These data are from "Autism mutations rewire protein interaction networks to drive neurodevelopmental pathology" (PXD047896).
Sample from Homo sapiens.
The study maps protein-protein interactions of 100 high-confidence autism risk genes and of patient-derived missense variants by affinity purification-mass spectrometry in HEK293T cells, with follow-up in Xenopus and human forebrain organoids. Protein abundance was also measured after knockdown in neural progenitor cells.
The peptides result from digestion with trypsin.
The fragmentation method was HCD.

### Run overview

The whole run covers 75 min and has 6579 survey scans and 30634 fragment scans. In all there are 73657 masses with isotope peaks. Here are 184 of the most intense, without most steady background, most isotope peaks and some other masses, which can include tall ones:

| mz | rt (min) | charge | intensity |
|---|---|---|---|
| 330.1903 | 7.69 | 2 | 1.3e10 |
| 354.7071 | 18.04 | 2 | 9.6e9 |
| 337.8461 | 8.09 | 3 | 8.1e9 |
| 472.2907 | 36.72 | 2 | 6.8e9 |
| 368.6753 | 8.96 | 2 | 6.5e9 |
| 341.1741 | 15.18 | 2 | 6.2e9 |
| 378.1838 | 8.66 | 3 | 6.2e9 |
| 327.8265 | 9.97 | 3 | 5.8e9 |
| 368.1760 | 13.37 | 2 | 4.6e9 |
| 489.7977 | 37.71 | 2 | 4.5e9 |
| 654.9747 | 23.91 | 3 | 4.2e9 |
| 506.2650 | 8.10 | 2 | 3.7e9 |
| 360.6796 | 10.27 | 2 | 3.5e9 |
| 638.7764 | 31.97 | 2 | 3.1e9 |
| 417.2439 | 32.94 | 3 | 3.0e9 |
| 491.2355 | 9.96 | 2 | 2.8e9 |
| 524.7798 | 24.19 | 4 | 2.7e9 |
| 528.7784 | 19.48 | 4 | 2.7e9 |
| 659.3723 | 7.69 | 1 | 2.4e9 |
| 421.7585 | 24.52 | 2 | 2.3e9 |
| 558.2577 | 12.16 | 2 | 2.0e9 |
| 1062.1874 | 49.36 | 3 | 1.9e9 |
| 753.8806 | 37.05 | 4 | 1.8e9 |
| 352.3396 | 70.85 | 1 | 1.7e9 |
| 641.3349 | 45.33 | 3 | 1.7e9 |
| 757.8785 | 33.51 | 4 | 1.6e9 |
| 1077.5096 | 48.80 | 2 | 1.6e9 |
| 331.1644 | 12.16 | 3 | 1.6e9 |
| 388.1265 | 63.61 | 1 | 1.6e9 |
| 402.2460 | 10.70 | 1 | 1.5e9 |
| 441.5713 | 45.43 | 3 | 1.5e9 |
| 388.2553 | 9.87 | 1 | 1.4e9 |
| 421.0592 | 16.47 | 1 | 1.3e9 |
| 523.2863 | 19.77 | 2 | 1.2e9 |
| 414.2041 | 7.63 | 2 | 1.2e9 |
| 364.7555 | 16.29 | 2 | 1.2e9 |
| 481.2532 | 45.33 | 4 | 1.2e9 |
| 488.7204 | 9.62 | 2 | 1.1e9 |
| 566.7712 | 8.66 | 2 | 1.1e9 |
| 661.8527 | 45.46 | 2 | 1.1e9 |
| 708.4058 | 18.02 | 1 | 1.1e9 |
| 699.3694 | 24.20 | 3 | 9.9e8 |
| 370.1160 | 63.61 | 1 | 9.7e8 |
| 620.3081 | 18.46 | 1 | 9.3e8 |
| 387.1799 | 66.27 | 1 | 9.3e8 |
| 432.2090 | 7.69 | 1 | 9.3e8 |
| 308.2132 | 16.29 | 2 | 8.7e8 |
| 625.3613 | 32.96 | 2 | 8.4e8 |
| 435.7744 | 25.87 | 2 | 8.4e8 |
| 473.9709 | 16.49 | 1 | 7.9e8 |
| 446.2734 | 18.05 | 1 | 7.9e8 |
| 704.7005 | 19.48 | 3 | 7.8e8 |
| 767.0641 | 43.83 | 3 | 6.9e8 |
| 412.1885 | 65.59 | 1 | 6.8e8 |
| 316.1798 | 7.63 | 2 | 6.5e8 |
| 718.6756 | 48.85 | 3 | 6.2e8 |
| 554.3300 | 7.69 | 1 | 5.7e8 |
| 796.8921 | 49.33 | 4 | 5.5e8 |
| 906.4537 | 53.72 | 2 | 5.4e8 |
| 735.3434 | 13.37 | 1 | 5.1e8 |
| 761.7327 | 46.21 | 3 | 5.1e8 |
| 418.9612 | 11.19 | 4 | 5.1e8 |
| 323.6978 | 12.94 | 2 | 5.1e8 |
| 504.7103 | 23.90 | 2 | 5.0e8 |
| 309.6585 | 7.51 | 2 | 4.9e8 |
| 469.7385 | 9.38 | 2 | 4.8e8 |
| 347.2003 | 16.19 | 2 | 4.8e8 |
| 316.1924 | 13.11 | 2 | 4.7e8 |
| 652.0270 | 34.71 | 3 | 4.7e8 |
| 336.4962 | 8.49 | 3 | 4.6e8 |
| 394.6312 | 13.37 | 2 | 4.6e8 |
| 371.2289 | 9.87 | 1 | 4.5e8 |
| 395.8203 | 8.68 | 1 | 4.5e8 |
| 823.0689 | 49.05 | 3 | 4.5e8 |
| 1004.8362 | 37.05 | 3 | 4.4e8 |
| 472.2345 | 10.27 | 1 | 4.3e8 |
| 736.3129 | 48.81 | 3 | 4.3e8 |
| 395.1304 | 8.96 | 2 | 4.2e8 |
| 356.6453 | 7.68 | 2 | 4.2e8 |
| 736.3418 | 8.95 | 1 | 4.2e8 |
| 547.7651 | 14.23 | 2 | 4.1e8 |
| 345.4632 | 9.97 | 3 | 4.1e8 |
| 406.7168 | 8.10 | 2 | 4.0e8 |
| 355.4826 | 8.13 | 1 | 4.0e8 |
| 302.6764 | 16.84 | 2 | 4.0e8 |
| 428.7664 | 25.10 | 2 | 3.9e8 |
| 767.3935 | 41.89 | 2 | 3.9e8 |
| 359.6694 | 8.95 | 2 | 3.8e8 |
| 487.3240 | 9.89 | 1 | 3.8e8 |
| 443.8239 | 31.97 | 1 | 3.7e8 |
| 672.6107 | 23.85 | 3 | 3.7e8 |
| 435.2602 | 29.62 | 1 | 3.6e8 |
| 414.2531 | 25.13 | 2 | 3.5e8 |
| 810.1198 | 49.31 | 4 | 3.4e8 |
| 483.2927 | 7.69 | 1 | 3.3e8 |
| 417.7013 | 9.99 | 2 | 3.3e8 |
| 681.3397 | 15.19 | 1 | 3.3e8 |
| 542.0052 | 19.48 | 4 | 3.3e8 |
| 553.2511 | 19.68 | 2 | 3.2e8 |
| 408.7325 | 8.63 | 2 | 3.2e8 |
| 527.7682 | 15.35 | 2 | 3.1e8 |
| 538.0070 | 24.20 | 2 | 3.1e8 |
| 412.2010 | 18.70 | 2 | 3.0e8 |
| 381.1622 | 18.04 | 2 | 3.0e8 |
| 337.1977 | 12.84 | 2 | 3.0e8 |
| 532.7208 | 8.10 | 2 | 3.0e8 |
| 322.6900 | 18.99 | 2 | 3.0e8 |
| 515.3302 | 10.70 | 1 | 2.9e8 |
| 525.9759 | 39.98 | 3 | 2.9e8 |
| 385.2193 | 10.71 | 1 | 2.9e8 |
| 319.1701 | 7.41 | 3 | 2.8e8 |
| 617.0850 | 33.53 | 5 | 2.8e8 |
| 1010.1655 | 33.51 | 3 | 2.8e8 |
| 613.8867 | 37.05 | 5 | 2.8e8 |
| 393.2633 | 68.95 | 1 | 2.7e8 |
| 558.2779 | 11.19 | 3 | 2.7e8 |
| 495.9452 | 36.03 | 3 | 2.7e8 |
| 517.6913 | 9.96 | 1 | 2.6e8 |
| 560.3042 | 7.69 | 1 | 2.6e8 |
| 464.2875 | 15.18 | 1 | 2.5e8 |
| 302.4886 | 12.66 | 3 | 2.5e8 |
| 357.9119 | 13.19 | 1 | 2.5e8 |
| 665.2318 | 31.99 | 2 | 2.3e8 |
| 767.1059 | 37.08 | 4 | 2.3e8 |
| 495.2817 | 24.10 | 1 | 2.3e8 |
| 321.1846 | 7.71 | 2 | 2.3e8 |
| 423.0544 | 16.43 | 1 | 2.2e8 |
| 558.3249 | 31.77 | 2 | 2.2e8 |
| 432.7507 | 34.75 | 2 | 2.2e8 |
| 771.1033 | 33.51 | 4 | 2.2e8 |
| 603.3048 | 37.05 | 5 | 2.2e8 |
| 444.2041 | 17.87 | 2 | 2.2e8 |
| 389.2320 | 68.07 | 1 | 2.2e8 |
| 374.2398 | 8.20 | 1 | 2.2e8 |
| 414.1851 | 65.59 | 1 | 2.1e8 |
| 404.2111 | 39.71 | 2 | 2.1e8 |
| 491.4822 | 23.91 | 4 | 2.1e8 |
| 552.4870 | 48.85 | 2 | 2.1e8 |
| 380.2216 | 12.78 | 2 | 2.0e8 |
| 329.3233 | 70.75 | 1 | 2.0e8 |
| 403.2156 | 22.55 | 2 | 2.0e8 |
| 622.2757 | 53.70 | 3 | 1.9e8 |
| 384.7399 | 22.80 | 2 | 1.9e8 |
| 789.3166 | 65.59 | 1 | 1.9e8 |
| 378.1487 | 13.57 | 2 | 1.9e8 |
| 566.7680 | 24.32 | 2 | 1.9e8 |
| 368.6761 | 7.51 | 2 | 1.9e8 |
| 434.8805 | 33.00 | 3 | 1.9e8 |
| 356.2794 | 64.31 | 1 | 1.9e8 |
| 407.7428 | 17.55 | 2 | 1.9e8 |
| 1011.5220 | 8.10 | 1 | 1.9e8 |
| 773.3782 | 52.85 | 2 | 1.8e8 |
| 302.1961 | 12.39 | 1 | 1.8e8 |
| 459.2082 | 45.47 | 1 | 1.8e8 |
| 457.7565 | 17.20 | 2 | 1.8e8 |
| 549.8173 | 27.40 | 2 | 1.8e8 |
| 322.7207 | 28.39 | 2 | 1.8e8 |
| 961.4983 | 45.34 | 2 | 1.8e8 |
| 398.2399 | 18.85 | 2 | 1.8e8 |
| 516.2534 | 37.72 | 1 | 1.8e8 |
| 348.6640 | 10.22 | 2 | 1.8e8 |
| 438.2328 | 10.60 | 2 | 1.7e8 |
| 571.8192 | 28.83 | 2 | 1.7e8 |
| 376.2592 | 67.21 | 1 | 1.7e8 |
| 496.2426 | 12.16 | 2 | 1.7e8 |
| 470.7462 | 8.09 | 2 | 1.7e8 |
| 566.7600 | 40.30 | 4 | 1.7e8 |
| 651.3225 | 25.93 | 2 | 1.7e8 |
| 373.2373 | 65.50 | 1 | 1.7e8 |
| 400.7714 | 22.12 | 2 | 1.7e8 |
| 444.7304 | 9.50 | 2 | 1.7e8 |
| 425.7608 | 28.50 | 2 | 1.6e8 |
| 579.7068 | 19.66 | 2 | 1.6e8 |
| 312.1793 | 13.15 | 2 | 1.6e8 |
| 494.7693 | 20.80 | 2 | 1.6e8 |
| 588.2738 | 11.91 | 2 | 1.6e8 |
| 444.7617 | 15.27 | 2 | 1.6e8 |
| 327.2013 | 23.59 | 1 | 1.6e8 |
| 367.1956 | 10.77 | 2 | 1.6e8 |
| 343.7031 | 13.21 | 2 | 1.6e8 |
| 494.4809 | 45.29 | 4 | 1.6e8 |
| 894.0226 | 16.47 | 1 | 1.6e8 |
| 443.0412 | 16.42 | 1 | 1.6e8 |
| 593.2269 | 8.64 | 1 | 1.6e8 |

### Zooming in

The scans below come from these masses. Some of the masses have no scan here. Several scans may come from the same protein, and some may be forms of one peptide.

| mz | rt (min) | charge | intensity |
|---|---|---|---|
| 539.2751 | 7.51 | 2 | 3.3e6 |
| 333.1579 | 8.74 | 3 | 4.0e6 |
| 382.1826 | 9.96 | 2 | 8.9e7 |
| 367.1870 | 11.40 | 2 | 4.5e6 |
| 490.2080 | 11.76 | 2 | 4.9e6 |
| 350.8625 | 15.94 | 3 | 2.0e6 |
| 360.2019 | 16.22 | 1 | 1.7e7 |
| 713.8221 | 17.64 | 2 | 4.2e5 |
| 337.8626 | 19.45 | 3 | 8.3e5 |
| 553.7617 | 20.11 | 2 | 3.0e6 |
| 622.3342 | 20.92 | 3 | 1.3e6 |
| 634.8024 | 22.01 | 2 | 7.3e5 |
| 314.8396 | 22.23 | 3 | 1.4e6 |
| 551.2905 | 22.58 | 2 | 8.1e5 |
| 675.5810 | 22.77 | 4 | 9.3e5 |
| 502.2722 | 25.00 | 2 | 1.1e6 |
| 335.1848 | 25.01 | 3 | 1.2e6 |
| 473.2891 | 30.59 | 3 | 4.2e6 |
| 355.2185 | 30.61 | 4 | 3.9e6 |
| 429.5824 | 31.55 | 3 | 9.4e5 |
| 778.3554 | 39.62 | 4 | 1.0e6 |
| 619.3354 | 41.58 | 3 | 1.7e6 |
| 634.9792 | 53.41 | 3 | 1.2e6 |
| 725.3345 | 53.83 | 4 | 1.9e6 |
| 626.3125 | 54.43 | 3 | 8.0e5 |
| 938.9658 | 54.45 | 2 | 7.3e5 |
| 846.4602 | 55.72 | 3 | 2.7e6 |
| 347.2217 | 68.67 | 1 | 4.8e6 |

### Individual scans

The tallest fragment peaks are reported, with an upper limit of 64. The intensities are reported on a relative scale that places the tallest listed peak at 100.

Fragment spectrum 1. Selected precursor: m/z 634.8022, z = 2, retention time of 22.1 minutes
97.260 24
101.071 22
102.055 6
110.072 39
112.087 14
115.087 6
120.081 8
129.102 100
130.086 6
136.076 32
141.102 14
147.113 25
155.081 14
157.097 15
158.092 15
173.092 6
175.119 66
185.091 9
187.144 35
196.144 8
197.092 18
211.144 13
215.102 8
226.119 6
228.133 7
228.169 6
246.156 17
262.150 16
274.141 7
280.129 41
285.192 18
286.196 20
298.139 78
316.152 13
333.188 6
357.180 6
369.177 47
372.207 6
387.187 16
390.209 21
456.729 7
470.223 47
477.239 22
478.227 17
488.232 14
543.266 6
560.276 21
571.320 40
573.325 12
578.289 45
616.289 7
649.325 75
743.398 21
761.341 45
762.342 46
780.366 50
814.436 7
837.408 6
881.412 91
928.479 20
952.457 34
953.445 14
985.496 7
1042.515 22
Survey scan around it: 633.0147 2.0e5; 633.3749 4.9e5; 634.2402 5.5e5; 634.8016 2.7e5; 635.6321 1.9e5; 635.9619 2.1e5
Leading candidate: no peptide assigned

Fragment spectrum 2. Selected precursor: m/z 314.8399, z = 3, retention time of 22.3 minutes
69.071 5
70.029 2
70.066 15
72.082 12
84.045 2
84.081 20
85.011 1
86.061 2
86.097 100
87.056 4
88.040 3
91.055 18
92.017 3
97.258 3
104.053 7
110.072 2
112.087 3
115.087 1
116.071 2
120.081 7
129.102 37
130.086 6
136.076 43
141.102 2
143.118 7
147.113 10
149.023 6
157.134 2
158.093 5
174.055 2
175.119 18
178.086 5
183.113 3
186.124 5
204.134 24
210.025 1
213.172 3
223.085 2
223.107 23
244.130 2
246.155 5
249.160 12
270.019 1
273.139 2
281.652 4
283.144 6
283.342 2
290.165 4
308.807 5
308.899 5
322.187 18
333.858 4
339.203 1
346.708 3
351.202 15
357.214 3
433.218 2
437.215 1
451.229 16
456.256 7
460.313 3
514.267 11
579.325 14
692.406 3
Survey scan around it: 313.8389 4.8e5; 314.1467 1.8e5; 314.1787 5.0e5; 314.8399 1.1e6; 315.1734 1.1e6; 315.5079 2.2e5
Leading candidate: SYLKEFR, probability 99%
Source protein: Very-long-chain enoyl-CoA reductase (TECR, Q9NZ01)
Peak labels: imm E-H2O at 84.045, imm K-NH3 at 84.081, imm L/I at 86.097, imm R-NH3 at 112.087, imm F at 120.081, imm Y at 136.076, y1-NH3 at 158.093, y1 at 175.119, a2 at 223.107, y4-NH3++ at 281.652, y4++ at 290.165, y2 at 322.187, y5++ at 346.708, y3-H2O at 433.218, y3 at 451.229, y4 at 579.325, y5 at 692.406

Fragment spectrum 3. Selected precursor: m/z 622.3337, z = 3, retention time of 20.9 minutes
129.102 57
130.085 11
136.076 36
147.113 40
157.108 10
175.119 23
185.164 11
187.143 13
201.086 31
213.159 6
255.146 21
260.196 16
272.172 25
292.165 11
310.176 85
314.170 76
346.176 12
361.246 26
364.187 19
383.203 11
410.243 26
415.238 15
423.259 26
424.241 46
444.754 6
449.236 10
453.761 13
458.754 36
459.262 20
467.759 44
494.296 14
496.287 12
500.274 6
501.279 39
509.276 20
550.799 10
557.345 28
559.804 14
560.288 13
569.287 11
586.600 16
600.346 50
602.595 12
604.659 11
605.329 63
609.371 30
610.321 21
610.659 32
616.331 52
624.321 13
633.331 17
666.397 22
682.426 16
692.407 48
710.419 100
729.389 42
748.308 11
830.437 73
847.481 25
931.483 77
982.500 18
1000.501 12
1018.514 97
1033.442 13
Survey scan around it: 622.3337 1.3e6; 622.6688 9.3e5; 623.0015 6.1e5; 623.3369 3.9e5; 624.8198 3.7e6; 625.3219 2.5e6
Leading candidate: RPELLTHSTTEVTQPR, probability 99%
Source protein: General transcription factor II-I (GTF2I, P78347)
Peak labels: y1-H2O at 157.108, y1 at 175.119, y2-NH3 at 255.146, y2 at 272.172, y5-NH3++ at 292.165, b3 at 383.203, b7-H2O++ at 415.238, b7++ at 424.241, b8-H2O++ at 458.754, b8++ at 467.759, b4 at 496.287, y4 at 501.279, b9-H2O++ at 509.276, b10-H2O++ at 559.804, b10-NH3++ at 560.288, y10-H2O++ at 569.287, y5 at 600.346, b5 at 609.371, prec-H2O+++ at 616.331, b11-H2O++ at 624.321, b11++ at 633.331, a6 at 682.426, b6-H2O at 692.407, b6 at 710.419, y6 at 729.389, y7 at 830.437, b7 at 847.481, y8 at 931.483, y9-H2O at 1000.501, y9 at 1018.514

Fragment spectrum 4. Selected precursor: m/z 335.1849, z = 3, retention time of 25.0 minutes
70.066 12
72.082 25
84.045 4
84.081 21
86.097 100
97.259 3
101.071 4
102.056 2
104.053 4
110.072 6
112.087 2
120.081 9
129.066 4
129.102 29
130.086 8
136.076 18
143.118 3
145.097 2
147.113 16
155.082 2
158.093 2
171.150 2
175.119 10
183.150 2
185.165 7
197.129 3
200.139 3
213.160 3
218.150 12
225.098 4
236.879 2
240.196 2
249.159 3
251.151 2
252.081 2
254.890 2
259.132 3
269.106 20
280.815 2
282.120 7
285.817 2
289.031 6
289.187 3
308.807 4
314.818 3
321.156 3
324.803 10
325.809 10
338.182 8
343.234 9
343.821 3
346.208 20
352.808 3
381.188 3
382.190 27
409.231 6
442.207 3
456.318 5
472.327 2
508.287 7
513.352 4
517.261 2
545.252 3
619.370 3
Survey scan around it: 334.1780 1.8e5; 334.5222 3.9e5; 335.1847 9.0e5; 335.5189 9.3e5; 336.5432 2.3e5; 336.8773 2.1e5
Leading candidate: MHLYLGAAK, probability 99%
Source protein: Acetyl-CoA carboxylase 1 (ACACA, Q13085) (or a close relative)
Peak labels: imm K-NH3 at 84.081, imm L/I at 86.097, internal GA-CO at 101.071, imm M at 104.053, imm H at 110.072, internal GA at 129.066, y1-H2O at 129.102, y1-NH3 at 130.086, imm Y at 136.076, y3++ at 145.097, y1 at 147.113, y2-H2O at 200.139, y2 at 218.150, internal HL at 251.151, b2 at 269.106, y3 at 289.187, y4 at 346.208, b3 at 382.190, a4 at 517.261, b4 at 545.252

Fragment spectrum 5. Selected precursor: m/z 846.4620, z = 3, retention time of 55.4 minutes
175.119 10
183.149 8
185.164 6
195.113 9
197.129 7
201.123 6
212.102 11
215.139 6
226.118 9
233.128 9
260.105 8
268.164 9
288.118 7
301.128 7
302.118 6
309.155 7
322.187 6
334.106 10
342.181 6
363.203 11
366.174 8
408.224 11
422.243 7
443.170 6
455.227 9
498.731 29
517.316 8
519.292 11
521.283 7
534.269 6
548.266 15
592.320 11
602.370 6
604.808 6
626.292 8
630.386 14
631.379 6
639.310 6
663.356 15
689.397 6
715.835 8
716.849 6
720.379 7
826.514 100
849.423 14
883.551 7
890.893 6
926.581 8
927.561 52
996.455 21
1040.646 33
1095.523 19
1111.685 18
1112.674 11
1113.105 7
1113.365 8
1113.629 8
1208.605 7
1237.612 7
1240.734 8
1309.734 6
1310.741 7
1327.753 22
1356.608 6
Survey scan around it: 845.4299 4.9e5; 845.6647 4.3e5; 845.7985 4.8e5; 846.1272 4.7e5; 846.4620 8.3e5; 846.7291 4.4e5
Leading candidate: no reliable match

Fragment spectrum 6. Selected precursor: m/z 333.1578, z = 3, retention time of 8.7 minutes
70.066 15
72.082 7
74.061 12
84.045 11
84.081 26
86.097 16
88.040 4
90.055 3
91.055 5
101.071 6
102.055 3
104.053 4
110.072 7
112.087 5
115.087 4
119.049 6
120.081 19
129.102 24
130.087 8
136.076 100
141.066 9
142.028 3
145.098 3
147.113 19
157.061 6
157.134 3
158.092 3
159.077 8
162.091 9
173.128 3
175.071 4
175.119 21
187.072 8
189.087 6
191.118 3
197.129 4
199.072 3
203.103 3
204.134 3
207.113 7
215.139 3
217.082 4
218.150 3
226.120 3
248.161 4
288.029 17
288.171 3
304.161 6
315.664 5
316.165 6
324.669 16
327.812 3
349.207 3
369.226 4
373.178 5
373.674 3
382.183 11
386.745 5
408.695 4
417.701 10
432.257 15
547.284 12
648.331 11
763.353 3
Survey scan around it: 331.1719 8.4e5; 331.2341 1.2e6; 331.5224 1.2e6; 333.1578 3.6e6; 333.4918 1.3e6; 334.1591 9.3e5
Leading candidate: YADEKSER, probability 95%
Source protein: A-kinase anchor protein 6 (AKAP6, Q13023)
Peak labels: imm E-H2O at 84.045, imm K-NH3 at 84.081, imm D at 88.040, imm E at 102.055, imm R-NH3 at 112.087, imm Y at 136.076, y1-NH3 at 158.092, y1 at 175.119, a2 at 207.113, y2 at 304.161, y5-H2O++ at 315.664, y5++ at 324.669, y6++ at 382.183, y7-H2O++ at 408.695, y7++ at 417.701, y5 at 648.331, y6 at 763.353

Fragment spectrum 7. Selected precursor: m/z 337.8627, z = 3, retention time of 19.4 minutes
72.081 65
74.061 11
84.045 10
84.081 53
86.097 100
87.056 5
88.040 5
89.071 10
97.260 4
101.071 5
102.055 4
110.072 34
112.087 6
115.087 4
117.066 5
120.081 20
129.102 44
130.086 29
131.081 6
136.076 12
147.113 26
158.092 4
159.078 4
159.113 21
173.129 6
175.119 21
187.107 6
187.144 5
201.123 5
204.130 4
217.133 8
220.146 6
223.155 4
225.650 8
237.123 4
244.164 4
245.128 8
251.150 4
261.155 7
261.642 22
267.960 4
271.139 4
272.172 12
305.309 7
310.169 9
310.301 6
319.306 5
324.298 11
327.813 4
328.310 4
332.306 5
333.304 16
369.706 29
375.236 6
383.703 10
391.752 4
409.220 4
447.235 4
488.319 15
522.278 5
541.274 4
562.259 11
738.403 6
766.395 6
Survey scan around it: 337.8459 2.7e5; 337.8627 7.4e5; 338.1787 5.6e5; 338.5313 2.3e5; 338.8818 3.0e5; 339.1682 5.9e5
Leading candidate: HLRDPFVK, probability 99%
Source protein: rRNA methyltransferase 2, mitochondrial (MRM2, Q9UI43)
Peak labels: imm V at 72.081, y1++ at 74.061, imm K-NH3 at 84.081, imm L/I at 86.097, imm D at 88.040, imm H at 110.072, imm R-NH3 at 112.087, imm F at 120.081, y1-H2O at 129.102, y1-NH3 at 130.086, y1 at 147.113, b3++ at 204.130, internal PF-CO at 217.133, a2 at 223.155, internal PF at 245.128, b2 at 251.150, b4++ at 261.642, b5++ at 310.169, y3-H2O at 375.236, b6++ at 383.703, b4 at 522.278, a6 at 738.403, b6 at 766.395

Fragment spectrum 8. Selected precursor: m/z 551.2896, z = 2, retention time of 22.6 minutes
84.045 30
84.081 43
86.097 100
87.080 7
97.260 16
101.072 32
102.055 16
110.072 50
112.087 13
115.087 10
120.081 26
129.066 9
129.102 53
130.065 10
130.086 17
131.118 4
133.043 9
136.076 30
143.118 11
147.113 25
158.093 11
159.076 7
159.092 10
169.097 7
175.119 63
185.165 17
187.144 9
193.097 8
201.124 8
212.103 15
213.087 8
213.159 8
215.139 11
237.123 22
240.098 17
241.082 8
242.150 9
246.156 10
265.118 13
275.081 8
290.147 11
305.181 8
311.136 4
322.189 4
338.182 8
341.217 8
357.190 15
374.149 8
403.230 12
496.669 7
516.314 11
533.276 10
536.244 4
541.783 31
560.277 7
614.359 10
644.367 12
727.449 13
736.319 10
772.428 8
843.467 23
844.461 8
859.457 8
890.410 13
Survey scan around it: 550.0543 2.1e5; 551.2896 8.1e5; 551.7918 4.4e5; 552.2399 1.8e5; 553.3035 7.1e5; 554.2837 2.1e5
Leading candidate: unknown

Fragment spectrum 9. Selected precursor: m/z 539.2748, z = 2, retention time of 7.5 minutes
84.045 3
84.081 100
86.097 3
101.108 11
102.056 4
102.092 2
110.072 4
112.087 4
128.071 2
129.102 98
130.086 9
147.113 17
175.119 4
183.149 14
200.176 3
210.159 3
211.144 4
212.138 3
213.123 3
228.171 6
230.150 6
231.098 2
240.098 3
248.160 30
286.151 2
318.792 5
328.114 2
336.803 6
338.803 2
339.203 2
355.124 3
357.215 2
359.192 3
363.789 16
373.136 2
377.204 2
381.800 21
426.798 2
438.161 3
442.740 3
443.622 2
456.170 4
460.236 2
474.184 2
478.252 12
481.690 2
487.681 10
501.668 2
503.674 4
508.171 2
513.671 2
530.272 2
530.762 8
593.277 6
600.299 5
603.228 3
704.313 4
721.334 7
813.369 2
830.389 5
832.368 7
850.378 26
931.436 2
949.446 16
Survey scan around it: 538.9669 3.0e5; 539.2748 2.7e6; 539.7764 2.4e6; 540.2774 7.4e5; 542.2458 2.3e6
Leading candidate: KVEQDTETK, probability 99%
Source protein: Insulin-like growth factor 2 mRNA-binding protein 1 (IGF2BP1, Q9NZI8)
Peak labels: imm E-H2O at 84.045, imm K-NH3 at 84.081, a1 at 101.108, imm E at 102.056, y1-H2O at 129.102, y1-NH3 at 130.086, y1 at 147.113, a2 at 200.176, b2-H2O at 210.159, b2-NH3 at 211.144, b2 at 228.171, y2-H2O at 230.150, y2 at 248.160, b3-H2O at 339.203, internal EQD-H2O at 355.124, b3 at 357.215, y3-H2O at 359.192, internal EQD at 373.136, y3 at 377.204, y4-H2O at 460.236, internal EQDT at 474.184, y4 at 478.252, prec-H2O++ at 530.272, prec-NH3++ at 530.762, y5 at 593.277, b5 at 600.299, y6-NH3 at 704.313, y6 at 721.334, b7-NH3 at 813.369, b7 at 830.389, y7-H2O at 832.368, y7 at 850.378, b8 at 931.436, y8 at 949.446

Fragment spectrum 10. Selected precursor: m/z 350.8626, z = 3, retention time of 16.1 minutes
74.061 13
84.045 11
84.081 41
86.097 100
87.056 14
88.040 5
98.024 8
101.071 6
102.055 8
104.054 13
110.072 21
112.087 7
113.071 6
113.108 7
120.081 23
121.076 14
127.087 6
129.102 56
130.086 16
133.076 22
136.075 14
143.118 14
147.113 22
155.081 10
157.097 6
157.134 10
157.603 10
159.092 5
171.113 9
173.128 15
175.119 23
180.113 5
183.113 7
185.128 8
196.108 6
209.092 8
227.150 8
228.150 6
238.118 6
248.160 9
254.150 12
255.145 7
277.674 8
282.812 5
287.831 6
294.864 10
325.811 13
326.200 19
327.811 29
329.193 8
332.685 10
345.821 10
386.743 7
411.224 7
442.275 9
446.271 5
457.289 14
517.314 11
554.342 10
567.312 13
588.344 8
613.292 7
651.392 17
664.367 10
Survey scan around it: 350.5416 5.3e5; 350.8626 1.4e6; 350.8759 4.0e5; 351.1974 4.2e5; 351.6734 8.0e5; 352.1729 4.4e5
Leading candidate: no confident match

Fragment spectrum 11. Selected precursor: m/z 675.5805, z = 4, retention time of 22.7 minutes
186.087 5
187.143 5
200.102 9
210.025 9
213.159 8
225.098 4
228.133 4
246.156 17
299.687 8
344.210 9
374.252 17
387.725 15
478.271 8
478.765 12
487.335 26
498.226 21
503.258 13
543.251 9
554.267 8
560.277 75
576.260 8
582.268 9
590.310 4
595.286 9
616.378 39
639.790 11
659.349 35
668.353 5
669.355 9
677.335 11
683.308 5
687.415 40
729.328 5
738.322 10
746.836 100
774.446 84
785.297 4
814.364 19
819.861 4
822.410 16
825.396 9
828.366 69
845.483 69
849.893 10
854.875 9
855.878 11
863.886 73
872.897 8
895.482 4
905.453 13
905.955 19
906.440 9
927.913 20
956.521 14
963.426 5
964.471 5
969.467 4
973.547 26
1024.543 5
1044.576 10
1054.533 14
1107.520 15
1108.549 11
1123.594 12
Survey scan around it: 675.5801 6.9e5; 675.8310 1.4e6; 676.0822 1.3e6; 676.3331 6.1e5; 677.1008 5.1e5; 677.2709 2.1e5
Leading candidate: unknown

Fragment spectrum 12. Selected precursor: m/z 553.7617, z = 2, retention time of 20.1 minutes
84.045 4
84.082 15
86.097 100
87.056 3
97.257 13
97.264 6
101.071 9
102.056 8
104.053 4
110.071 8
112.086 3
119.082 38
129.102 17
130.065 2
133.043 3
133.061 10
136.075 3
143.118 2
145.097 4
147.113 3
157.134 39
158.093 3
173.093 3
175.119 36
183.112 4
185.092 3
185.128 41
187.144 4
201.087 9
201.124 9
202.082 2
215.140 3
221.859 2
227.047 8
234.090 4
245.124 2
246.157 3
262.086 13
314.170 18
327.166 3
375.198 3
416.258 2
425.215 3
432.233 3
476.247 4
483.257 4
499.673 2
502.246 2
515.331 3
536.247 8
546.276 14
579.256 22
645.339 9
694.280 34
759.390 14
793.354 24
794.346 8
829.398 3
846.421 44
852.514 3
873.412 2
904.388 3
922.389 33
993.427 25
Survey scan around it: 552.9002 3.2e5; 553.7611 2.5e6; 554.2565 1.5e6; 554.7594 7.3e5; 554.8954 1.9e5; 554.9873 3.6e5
Leading candidate: IAEVDCTAER, probability 99%
Source protein: Thioredoxin domain-containing protein 5 (TXNDC5, Q8NBS9)
Peak labels: imm E-H2O at 84.045, imm L/I at 86.097, imm E at 102.056, imm R-NH3 at 112.086, internal TA-CO at 145.097, a2 at 157.134, y1-NH3 at 158.093, internal TA at 173.093, y1 at 175.119, b2 at 185.128, internal AE at 201.087, b3 at 314.170, y3 at 375.198, y4 at 476.247, y5 at 579.256, y6 at 694.280, y7 at 793.354, y8-H2O at 904.388, y8 at 922.389, y9 at 993.427

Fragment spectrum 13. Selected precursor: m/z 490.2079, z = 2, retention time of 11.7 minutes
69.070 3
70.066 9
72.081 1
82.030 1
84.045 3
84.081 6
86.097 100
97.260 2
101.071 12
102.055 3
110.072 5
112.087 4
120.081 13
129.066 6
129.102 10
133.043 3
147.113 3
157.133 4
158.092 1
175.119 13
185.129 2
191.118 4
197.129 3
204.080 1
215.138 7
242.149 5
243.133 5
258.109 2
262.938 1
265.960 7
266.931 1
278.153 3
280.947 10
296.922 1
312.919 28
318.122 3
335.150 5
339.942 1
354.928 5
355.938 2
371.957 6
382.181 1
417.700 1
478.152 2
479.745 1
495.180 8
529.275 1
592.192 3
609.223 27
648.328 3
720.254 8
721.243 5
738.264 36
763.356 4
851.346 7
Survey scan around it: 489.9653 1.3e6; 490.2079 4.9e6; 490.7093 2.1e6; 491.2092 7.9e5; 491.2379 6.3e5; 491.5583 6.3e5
Leading candidate: GAIENC[+57.0215]C[+57.0215]R, probability 99%
Source protein: Insulin-like growth factor 2 mRNA-binding protein 1 (IGF2BP1, Q9NZI8)
Peak labels: imm E-H2O at 84.045, imm L/I at 86.097, a2 at 101.071, imm E at 102.055, imm R-NH3 at 112.087, b2 at 129.066, imm C(cam) at 133.043, internal AI-CO at 157.133, y1-NH3 at 158.092, y1 at 175.119, internal AI at 185.129, internal IE-CO at 215.138, b3 at 242.149, internal IE at 243.133, y2-NH3 at 318.122, y2 at 335.150, y3-NH3 at 478.152, y3 at 495.180, y4-NH3 at 592.192, y4 at 609.223, y5-H2O at 720.254, y5-NH3 at 721.243, y5 at 738.264, y6 at 851.346

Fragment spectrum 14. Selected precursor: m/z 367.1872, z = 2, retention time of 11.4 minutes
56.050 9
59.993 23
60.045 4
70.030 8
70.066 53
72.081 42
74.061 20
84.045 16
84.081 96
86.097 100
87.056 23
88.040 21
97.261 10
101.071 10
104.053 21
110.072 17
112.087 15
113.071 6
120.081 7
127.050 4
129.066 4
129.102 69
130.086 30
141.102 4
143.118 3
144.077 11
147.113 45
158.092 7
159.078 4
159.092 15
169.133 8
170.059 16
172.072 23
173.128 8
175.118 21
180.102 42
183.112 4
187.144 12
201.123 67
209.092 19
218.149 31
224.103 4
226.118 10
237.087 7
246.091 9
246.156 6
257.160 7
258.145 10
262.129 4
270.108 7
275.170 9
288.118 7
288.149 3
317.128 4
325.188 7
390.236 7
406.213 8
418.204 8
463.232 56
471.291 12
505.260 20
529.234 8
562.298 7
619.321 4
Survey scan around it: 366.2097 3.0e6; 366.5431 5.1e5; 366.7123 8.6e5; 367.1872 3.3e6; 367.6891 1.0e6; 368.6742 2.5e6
Leading candidate: NGVGGMAK, probability 98%
Source protein: Desmoglein-2 (DSG2, Q14126)
Peak labels: imm V at 72.081, imm K-NH3 at 84.081, a1 at 87.056, imm M at 104.053, y1-H2O at 129.102, y1-NH3 at 130.086, a2 at 144.077, y1 at 147.113, b2 at 172.072, y2-NH3 at 201.123, y2 at 218.149, internal GGM at 246.091, internal GGMA at 317.128, y4 at 406.213, y5 at 463.232, y6 at 562.298, y7 at 619.321

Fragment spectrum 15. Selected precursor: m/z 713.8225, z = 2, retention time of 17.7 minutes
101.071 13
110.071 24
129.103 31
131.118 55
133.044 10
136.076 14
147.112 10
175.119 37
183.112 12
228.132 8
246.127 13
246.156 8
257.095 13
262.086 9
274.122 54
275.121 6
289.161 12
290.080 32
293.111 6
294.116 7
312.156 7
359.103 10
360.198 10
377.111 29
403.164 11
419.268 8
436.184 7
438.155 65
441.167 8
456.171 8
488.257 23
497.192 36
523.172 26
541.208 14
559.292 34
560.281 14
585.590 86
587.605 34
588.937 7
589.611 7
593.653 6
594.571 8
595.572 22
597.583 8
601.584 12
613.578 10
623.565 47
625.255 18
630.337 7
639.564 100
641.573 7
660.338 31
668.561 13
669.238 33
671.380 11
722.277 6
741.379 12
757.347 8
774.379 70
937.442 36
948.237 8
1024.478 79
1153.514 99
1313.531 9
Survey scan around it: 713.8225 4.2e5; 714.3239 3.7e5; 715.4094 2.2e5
Leading candidate: IC[+57.0215]ESYNTAQAGGR, probability 99%
Source protein: RING finger and CHY zinc finger domain-containing protein 1 (RCHY1, Q96PM5)
Peak labels: imm Q at 101.071, imm C(cam) at 133.044, imm Y at 136.076, y1 at 175.119, a2 at 246.127, b2 at 274.122, y3 at 289.161, internal C[+57.0215]ES-H2O at 359.103, y4 at 360.198, internal C[+57.0215]ES at 377.111, b3 at 403.164, y5 at 488.257, y6 at 559.292, y7 at 660.338, y8-NH3 at 757.347, y8 at 774.379, y9 at 937.442, y10 at 1024.478, y11 at 1153.514

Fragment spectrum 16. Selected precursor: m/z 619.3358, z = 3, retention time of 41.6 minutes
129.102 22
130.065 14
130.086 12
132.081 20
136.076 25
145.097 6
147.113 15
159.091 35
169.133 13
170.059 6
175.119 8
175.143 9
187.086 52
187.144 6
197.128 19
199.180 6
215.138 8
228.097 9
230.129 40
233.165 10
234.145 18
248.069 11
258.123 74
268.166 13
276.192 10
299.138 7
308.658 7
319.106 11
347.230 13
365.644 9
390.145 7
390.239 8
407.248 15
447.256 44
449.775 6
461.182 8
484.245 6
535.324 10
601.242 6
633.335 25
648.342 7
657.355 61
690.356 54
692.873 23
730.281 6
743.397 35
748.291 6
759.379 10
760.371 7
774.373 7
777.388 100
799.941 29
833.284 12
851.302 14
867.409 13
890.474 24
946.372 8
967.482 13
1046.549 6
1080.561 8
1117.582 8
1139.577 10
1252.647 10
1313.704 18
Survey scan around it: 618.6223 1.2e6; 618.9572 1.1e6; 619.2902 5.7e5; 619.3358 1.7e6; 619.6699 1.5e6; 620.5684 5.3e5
Leading candidate: AWITAPVALREGEDLSK, probability 98%
Source protein: Desmoglein-2 (DSG2, Q14126)
Peak labels: y1-H2O at 129.102, y1-NH3 at 130.086, y1 at 147.113, imm W at 159.091, a2 at 230.129, y2 at 234.145, b2 at 258.123, internal APV at 268.166, y3 at 347.230, y12++ at 657.355, y13++ at 692.873, y14++ at 743.397, y15++ at 799.941, y9 at 1046.549, y10 at 1117.582, y12 at 1313.704

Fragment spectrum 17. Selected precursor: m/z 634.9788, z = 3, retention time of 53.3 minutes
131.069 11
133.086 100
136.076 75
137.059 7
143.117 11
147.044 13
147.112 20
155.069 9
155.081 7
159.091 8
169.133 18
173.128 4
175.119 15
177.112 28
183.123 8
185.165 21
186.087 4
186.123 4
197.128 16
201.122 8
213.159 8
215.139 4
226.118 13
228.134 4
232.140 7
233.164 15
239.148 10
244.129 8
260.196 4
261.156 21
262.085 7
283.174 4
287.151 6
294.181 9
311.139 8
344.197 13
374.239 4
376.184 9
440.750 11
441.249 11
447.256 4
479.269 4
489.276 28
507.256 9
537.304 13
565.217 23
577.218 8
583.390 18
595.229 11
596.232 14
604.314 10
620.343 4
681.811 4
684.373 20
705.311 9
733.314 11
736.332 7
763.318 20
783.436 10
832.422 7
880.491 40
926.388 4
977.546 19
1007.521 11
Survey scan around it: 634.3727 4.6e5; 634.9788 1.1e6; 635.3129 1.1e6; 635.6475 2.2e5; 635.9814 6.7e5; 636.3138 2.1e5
Leading candidate: IVSLEPAYPPVFYLNK and an iron(III) ion in place of three protons (+52.911 Da), position not fixed by the fragments, probability 90%
Source protein: Desmoglein-2 (DSG2, Q14126)
Peak labels: imm Y at 136.076, y1 at 147.112, a2 at 185.165, b2 at 213.159, y2-NH3 at 244.129, y2 at 261.156, internal PPV at 294.181, internal PVF at 344.197, y3 at 374.239, y7++ at 440.750, internal PPVF at 441.249, y8++ at 489.276, internal PVFY at 507.256, y4 at 537.304, b5-H2O at 577.218, b5 at 595.229, internal PPVFY at 604.314, internal PVFYL at 620.343, y5 at 684.373, b7 at 763.318, y6 at 783.436, y7 at 880.491, b8 at 926.388, y8 at 977.546

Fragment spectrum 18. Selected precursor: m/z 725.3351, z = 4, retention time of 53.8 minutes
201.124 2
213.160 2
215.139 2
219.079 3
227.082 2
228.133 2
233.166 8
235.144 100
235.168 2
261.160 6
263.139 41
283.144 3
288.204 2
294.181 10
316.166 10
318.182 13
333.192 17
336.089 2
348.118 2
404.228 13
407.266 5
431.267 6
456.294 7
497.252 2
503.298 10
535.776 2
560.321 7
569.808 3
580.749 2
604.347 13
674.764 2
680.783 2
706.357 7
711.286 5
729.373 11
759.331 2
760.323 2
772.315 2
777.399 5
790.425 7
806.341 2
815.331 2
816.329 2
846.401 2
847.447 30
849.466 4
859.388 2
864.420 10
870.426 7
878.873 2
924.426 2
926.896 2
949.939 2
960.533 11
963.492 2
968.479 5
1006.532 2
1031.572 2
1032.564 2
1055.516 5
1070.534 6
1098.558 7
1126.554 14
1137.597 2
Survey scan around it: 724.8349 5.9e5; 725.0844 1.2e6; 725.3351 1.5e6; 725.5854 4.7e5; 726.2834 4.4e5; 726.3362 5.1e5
Leading candidate: unassigned

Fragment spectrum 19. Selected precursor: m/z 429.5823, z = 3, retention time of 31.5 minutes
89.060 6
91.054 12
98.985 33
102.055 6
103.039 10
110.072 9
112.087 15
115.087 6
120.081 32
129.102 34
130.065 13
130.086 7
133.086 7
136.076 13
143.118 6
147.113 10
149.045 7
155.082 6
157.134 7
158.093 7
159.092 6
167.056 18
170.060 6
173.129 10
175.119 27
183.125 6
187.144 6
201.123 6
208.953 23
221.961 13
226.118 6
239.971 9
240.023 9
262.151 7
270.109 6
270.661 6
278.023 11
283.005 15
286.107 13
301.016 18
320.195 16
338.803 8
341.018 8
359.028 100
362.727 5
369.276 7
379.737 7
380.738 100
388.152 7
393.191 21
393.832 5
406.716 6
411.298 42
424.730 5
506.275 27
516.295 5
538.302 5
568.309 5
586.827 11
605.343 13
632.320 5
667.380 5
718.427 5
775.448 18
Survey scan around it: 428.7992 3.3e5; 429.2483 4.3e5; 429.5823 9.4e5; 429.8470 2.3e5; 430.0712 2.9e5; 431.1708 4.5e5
Leading candidate: unidentified

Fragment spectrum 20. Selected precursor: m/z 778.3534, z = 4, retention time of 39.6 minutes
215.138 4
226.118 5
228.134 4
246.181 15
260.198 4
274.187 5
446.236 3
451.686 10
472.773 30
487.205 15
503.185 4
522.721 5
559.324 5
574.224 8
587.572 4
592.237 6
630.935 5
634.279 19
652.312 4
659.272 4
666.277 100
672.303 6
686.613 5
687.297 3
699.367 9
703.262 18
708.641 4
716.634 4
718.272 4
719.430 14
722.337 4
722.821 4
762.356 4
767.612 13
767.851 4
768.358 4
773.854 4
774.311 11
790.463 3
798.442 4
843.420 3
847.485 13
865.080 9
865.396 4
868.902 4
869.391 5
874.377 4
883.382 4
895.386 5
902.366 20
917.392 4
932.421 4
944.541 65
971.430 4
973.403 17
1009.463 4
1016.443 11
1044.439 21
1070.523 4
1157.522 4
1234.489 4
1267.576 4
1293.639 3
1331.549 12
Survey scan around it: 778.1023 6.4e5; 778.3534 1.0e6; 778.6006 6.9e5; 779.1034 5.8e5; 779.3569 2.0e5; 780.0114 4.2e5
Leading candidate: no reliable match

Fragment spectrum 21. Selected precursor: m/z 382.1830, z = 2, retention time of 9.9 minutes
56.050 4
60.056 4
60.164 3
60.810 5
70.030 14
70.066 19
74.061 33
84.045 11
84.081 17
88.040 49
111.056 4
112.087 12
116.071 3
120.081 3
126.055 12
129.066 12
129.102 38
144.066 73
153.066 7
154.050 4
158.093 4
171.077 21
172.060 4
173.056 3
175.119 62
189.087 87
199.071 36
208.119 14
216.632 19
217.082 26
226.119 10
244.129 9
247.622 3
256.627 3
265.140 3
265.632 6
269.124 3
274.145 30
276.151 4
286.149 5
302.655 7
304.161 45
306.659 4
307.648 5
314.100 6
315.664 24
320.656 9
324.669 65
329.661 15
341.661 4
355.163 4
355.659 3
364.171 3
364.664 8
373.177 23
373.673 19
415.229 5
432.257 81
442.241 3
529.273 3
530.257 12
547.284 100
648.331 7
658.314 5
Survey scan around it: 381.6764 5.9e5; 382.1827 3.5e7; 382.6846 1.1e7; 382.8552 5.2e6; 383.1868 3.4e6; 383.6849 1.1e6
Leading candidate: DTATAER, probability 70%
Source protein: Intermembrane lipid transfer protein VPS13C (VPS13C, Q709C8), if the peptide is right
Peak labels: imm T at 74.061, imm E-H2O at 84.045, a1 at 88.040, imm R-NH3 at 112.087, y1-NH3 at 158.093, y1 at 175.119, a2 at 189.087, b2-H2O at 199.071, b2 at 217.082, internal ATA-H2O at 226.119, internal ATA at 244.129, y5-H2O++ at 265.140, y5-NH3++ at 265.632, y5++ at 274.145, y2-H2O at 286.149, y2 at 304.161, y6-H2O++ at 315.664, y6++ at 324.669, prec-H2O++ at 373.177, prec-NH3++ at 373.673, y5-H2O at 529.273, y5-NH3 at 530.257, y5 at 547.284, y6 at 648.331

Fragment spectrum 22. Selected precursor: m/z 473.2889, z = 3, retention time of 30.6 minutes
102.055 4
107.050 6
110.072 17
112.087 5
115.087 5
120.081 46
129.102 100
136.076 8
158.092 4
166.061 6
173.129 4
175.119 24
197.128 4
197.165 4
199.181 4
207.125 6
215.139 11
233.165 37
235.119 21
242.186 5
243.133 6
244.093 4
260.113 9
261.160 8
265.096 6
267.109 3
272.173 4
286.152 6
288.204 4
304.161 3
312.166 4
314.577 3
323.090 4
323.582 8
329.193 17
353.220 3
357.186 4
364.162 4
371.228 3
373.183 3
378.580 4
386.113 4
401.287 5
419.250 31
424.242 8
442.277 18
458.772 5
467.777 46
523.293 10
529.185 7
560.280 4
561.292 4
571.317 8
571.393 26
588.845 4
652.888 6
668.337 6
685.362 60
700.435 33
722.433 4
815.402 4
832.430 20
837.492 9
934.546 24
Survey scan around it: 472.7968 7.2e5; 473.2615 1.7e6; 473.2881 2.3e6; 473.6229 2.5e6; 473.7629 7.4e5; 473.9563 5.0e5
Leading candidate: LKLEPHEGLLLR, probability 98%
Source protein: Amino acid transporter heavy chain SLC3A2 (SLC3A2, P08195)
Peak labels: imm E at 102.055, imm H at 110.072, imm R-NH3 at 112.087, y1-NH3 at 158.092, y1 at 175.119, b2 at 242.186, y2 at 288.204, internal KLE-H2O at 353.220, internal EPH at 364.162, internal KLE at 371.228, y3 at 401.287, y7++ at 419.250, y8-H2O++ at 458.772, y8++ at 467.777, y9-H2O++ at 523.293, y5 at 571.393, y10++ at 588.845, y11++ at 652.888, y6 at 700.435, y7 at 837.492, y8 at 934.546
Likely also present: LFNELGPR, 2+, precursor 473.26. Ions: b2 at 261.160, y2 at 272.173, y3 at 329.193, y4 at 442.277, y5 at 571.317, y6 at 685.362, y7 at 832.430

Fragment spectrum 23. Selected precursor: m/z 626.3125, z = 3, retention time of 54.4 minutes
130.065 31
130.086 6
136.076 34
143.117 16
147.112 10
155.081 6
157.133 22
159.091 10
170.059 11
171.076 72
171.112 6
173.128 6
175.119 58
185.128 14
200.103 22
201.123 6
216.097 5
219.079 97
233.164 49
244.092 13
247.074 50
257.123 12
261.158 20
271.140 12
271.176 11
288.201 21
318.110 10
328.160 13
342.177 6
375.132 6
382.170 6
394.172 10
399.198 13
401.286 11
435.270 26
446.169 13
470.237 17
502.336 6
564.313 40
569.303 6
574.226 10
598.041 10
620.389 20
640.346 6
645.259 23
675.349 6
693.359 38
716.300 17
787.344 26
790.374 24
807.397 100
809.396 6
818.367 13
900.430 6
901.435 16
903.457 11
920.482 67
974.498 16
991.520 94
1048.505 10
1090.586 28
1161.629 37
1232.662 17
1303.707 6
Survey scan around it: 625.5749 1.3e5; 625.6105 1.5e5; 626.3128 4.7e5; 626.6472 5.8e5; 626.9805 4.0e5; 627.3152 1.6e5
Leading candidate: DMAGAQAAAVALNEEFLR, probability 99%
Source protein: Desmoglein-2 (DSG2, Q14126)
Peak labels: internal AV-CO at 143.117, internal AL-CO at 157.133, internal AV at 171.112, y1 at 175.119, internal AL at 185.128, internal AQ at 200.103, internal NE-CO at 216.097, a2 at 219.079, internal FL-CO at 233.164, internal NE at 244.092, b2 at 247.074, internal GAQ at 257.123, internal FL at 261.158, internal AQA at 271.140, y2-NH3 at 271.176, y2 at 288.201, b3 at 318.110, internal AGAQ at 328.160, internal AQAA at 342.177, b4 at 375.132, y3 at 435.270, b5 at 446.169, y4 at 564.313, b6 at 574.226, b7 at 645.259, y5-H2O at 675.349, y5 at 693.359, b8 at 716.300, b9 at 787.344, y6-NH3 at 790.374, y6 at 807.397, y7-NH3 at 903.457, y7 at 920.482, y8-NH3 at 974.498, y8 at 991.520, y9 at 1090.586, y10 at 1161.629, y11 at 1232.662, y12 at 1303.707

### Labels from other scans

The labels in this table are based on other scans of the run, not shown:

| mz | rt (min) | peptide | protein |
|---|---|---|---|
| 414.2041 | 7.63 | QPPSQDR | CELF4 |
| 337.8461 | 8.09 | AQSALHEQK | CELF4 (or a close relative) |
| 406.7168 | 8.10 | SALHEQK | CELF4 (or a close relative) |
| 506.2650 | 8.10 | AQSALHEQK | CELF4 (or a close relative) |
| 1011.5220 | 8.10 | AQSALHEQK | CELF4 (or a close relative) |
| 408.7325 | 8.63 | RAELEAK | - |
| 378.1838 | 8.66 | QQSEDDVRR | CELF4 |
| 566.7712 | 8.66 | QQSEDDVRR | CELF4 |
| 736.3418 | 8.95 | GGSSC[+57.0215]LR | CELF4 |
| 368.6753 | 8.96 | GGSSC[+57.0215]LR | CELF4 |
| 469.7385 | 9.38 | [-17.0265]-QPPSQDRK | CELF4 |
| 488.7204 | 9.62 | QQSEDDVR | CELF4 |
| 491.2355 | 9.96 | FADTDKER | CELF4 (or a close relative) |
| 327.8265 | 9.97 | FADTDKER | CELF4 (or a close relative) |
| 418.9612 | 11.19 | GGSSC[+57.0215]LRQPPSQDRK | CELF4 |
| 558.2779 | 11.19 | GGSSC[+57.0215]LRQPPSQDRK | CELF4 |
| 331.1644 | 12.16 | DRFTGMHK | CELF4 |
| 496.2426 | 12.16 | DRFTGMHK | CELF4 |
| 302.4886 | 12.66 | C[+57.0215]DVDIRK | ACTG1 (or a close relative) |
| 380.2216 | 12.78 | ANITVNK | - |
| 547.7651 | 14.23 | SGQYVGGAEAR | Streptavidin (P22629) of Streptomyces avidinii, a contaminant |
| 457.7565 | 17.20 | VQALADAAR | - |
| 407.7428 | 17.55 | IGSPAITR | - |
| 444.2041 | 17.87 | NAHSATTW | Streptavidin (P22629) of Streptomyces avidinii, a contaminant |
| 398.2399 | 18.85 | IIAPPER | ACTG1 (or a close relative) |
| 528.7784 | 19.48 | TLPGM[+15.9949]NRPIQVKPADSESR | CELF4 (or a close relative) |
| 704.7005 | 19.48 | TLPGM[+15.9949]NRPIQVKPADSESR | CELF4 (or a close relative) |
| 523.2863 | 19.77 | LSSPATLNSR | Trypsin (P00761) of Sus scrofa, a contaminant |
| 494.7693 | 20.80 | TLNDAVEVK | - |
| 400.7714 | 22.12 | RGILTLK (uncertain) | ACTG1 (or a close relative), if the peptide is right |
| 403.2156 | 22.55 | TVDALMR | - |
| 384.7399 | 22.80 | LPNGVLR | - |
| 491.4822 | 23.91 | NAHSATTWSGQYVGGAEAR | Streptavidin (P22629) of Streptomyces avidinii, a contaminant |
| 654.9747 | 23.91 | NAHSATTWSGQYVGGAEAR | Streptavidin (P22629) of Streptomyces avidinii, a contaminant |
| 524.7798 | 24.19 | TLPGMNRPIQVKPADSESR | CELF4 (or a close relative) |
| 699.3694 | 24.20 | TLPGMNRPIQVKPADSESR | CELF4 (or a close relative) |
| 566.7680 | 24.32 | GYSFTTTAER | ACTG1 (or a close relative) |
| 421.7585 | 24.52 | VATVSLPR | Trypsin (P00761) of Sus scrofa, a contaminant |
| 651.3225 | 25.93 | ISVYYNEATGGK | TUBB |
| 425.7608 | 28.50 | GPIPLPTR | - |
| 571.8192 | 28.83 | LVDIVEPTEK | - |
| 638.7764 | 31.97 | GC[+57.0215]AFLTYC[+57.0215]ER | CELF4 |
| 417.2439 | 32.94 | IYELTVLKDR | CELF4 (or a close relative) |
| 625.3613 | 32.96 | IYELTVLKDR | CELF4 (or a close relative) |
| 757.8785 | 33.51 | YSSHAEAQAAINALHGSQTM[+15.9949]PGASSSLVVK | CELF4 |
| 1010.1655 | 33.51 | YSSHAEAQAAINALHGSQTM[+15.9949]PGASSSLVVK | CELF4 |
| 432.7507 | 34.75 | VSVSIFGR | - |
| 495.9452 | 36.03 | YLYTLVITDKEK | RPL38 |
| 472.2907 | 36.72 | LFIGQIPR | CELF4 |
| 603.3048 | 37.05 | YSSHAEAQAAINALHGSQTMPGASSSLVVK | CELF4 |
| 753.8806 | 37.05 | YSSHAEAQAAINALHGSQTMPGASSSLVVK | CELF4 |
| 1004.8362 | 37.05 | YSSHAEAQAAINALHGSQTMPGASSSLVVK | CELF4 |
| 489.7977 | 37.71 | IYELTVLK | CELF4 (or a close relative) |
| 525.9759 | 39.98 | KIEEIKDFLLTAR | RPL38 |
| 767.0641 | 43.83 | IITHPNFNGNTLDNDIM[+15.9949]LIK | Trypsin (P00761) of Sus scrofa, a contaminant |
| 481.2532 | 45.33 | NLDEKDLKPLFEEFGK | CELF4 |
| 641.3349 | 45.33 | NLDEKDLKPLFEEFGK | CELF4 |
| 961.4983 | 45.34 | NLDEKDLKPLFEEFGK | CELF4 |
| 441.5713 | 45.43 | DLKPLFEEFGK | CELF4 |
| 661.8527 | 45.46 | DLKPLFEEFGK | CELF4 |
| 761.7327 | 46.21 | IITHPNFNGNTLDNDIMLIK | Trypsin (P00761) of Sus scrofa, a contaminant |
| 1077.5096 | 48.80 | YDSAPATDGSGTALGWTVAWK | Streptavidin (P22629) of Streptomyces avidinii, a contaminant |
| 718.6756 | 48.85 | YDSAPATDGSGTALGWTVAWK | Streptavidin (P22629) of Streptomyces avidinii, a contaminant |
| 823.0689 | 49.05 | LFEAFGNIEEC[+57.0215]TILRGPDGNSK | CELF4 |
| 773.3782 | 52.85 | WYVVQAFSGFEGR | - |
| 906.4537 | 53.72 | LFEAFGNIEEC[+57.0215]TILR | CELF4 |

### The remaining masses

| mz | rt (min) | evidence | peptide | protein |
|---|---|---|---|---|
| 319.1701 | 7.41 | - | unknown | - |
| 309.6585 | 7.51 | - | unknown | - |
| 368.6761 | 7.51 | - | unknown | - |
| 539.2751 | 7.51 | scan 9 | KVEQDTETK | IGF2BP1 |
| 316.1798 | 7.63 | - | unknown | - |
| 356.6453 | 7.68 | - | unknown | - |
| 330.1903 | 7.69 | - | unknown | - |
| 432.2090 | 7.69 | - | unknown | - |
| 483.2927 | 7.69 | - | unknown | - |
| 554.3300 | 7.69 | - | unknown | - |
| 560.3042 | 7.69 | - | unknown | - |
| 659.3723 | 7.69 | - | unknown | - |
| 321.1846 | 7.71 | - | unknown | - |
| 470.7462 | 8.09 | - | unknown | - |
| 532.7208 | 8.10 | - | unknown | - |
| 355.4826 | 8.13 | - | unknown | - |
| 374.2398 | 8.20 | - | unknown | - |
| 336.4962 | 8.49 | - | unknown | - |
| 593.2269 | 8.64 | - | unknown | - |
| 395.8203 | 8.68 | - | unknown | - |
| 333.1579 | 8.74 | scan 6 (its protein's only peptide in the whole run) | YADEKSER | AKAP6 (rests on one peptide) |
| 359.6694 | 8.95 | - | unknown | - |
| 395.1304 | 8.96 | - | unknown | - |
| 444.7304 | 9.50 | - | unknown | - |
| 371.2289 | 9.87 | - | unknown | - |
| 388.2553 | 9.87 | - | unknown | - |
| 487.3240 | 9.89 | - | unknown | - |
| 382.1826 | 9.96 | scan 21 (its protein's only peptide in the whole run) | DTATAER (uncertain) | VPS13C, if the peptide is right (rests on one peptide) |
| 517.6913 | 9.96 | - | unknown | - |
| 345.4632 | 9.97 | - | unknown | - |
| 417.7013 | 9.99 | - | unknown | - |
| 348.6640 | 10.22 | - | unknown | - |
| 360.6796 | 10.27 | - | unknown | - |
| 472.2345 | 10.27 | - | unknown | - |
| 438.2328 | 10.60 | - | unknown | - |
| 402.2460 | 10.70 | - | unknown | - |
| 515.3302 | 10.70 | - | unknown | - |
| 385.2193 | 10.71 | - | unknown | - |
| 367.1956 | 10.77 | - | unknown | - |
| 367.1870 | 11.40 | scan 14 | NGVGGMAK | DSG2 |
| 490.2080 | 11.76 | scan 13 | GAIENC[+57.0215]C[+57.0215]R | IGF2BP1 |
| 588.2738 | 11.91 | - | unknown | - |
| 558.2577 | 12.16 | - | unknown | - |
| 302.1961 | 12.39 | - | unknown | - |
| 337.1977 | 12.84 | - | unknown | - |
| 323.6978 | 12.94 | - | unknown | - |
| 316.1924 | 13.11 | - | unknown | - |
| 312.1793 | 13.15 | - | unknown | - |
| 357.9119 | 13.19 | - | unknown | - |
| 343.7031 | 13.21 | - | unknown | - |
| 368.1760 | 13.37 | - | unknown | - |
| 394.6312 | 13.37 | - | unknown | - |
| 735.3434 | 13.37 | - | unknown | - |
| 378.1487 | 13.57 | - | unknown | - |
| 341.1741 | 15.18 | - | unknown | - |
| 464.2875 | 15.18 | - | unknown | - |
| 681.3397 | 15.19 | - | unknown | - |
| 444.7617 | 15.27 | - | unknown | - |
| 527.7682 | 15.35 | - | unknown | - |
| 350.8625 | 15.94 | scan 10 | unknown | - |
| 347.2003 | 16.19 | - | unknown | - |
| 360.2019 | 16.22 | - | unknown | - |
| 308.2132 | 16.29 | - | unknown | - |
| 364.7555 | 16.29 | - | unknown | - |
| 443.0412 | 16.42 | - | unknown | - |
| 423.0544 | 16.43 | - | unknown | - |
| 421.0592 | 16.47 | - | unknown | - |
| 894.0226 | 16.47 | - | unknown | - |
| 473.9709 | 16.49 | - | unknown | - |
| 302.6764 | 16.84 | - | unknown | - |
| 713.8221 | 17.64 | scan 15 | IC[+57.0215]ESYNTAQAGGR | RCHY1 |
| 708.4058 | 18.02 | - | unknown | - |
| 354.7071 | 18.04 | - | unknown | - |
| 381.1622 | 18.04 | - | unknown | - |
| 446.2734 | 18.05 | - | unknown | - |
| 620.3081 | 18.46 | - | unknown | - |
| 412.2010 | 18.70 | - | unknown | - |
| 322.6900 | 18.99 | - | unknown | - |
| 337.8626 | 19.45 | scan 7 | HLRDPFVK | MRM2 |
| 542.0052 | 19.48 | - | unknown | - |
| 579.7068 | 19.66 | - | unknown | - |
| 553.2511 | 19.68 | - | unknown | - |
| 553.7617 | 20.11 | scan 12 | IAEVDCTAER | TXNDC5 |
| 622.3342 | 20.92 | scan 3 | RPELLTHSTTEVTQPR | GTF2I |
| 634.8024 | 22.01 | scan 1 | unknown | - |
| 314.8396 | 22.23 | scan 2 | SYLKEFR | TECR |
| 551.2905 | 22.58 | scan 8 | unknown | - |
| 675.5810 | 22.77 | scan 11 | unknown | - |
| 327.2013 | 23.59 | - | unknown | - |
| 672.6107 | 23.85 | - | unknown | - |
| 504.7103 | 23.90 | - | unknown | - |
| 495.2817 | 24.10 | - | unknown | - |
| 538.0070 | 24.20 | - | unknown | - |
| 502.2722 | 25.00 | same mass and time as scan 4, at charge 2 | MHLYLGAAK | ACACA (or a close relative) |
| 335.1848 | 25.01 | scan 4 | MHLYLGAAK | ACACA (or a close relative) |
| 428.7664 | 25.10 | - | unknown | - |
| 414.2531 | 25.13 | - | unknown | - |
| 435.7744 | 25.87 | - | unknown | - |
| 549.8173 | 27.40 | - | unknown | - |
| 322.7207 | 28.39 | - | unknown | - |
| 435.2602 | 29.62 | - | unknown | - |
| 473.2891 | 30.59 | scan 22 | LKLEPHEGLLLR | SLC3A2 |
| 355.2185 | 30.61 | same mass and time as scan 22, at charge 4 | LKLEPHEGLLLR | SLC3A2 |
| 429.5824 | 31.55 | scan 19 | unknown | - |
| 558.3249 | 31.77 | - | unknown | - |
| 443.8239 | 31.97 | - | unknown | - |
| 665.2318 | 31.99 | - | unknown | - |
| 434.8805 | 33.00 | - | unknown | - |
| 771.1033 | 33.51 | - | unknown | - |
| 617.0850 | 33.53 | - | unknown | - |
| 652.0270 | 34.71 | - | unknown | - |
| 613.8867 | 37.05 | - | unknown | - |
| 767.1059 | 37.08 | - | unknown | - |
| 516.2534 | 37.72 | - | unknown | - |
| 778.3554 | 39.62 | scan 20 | unknown | - |
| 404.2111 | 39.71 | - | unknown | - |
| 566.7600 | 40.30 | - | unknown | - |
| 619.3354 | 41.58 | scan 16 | AWITAPVALREGEDLSK | DSG2 |
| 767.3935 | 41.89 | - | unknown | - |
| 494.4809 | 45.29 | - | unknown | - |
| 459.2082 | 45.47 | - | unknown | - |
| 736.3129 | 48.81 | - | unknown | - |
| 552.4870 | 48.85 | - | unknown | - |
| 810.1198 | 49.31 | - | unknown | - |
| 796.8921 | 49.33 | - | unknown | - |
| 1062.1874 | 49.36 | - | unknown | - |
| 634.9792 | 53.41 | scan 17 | IVSLEPAYPPVFYLNK and an iron(III) ion in place of three protons (+52.911 Da), position not fixed by the fragments | DSG2 |
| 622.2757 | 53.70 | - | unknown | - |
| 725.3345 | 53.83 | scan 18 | unknown | - |
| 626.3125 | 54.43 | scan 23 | DMAGAQAAAVALNEEFLR | DSG2 |
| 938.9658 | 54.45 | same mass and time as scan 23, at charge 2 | DMAGAQAAAVALNEEFLR | DSG2 |
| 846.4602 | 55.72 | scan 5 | unknown | - |
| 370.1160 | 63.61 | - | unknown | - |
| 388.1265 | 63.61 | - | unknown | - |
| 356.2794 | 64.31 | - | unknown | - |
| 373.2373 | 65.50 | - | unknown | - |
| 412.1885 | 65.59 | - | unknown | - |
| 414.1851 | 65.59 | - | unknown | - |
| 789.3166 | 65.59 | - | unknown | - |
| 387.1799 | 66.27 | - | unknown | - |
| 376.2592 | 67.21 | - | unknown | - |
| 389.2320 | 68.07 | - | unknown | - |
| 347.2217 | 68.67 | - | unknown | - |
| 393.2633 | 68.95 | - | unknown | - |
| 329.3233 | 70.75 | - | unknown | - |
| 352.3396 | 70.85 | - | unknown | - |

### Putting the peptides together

- Scans 9 and 13: 2 peptides of Insulin-like growth factor 2 mRNA-binding protein 1 (IGF2BP1, Q9NZI8). These scans cover residues 301-309 and 331-338 of its 577 residues.
- Scans 14, 16, 17 and 23: 4 peptides of Desmoglein-2 (DSG2, Q14126). These scans cover residues 50-66, 200-215, 685-692 and 756-773 of its 1118 residues.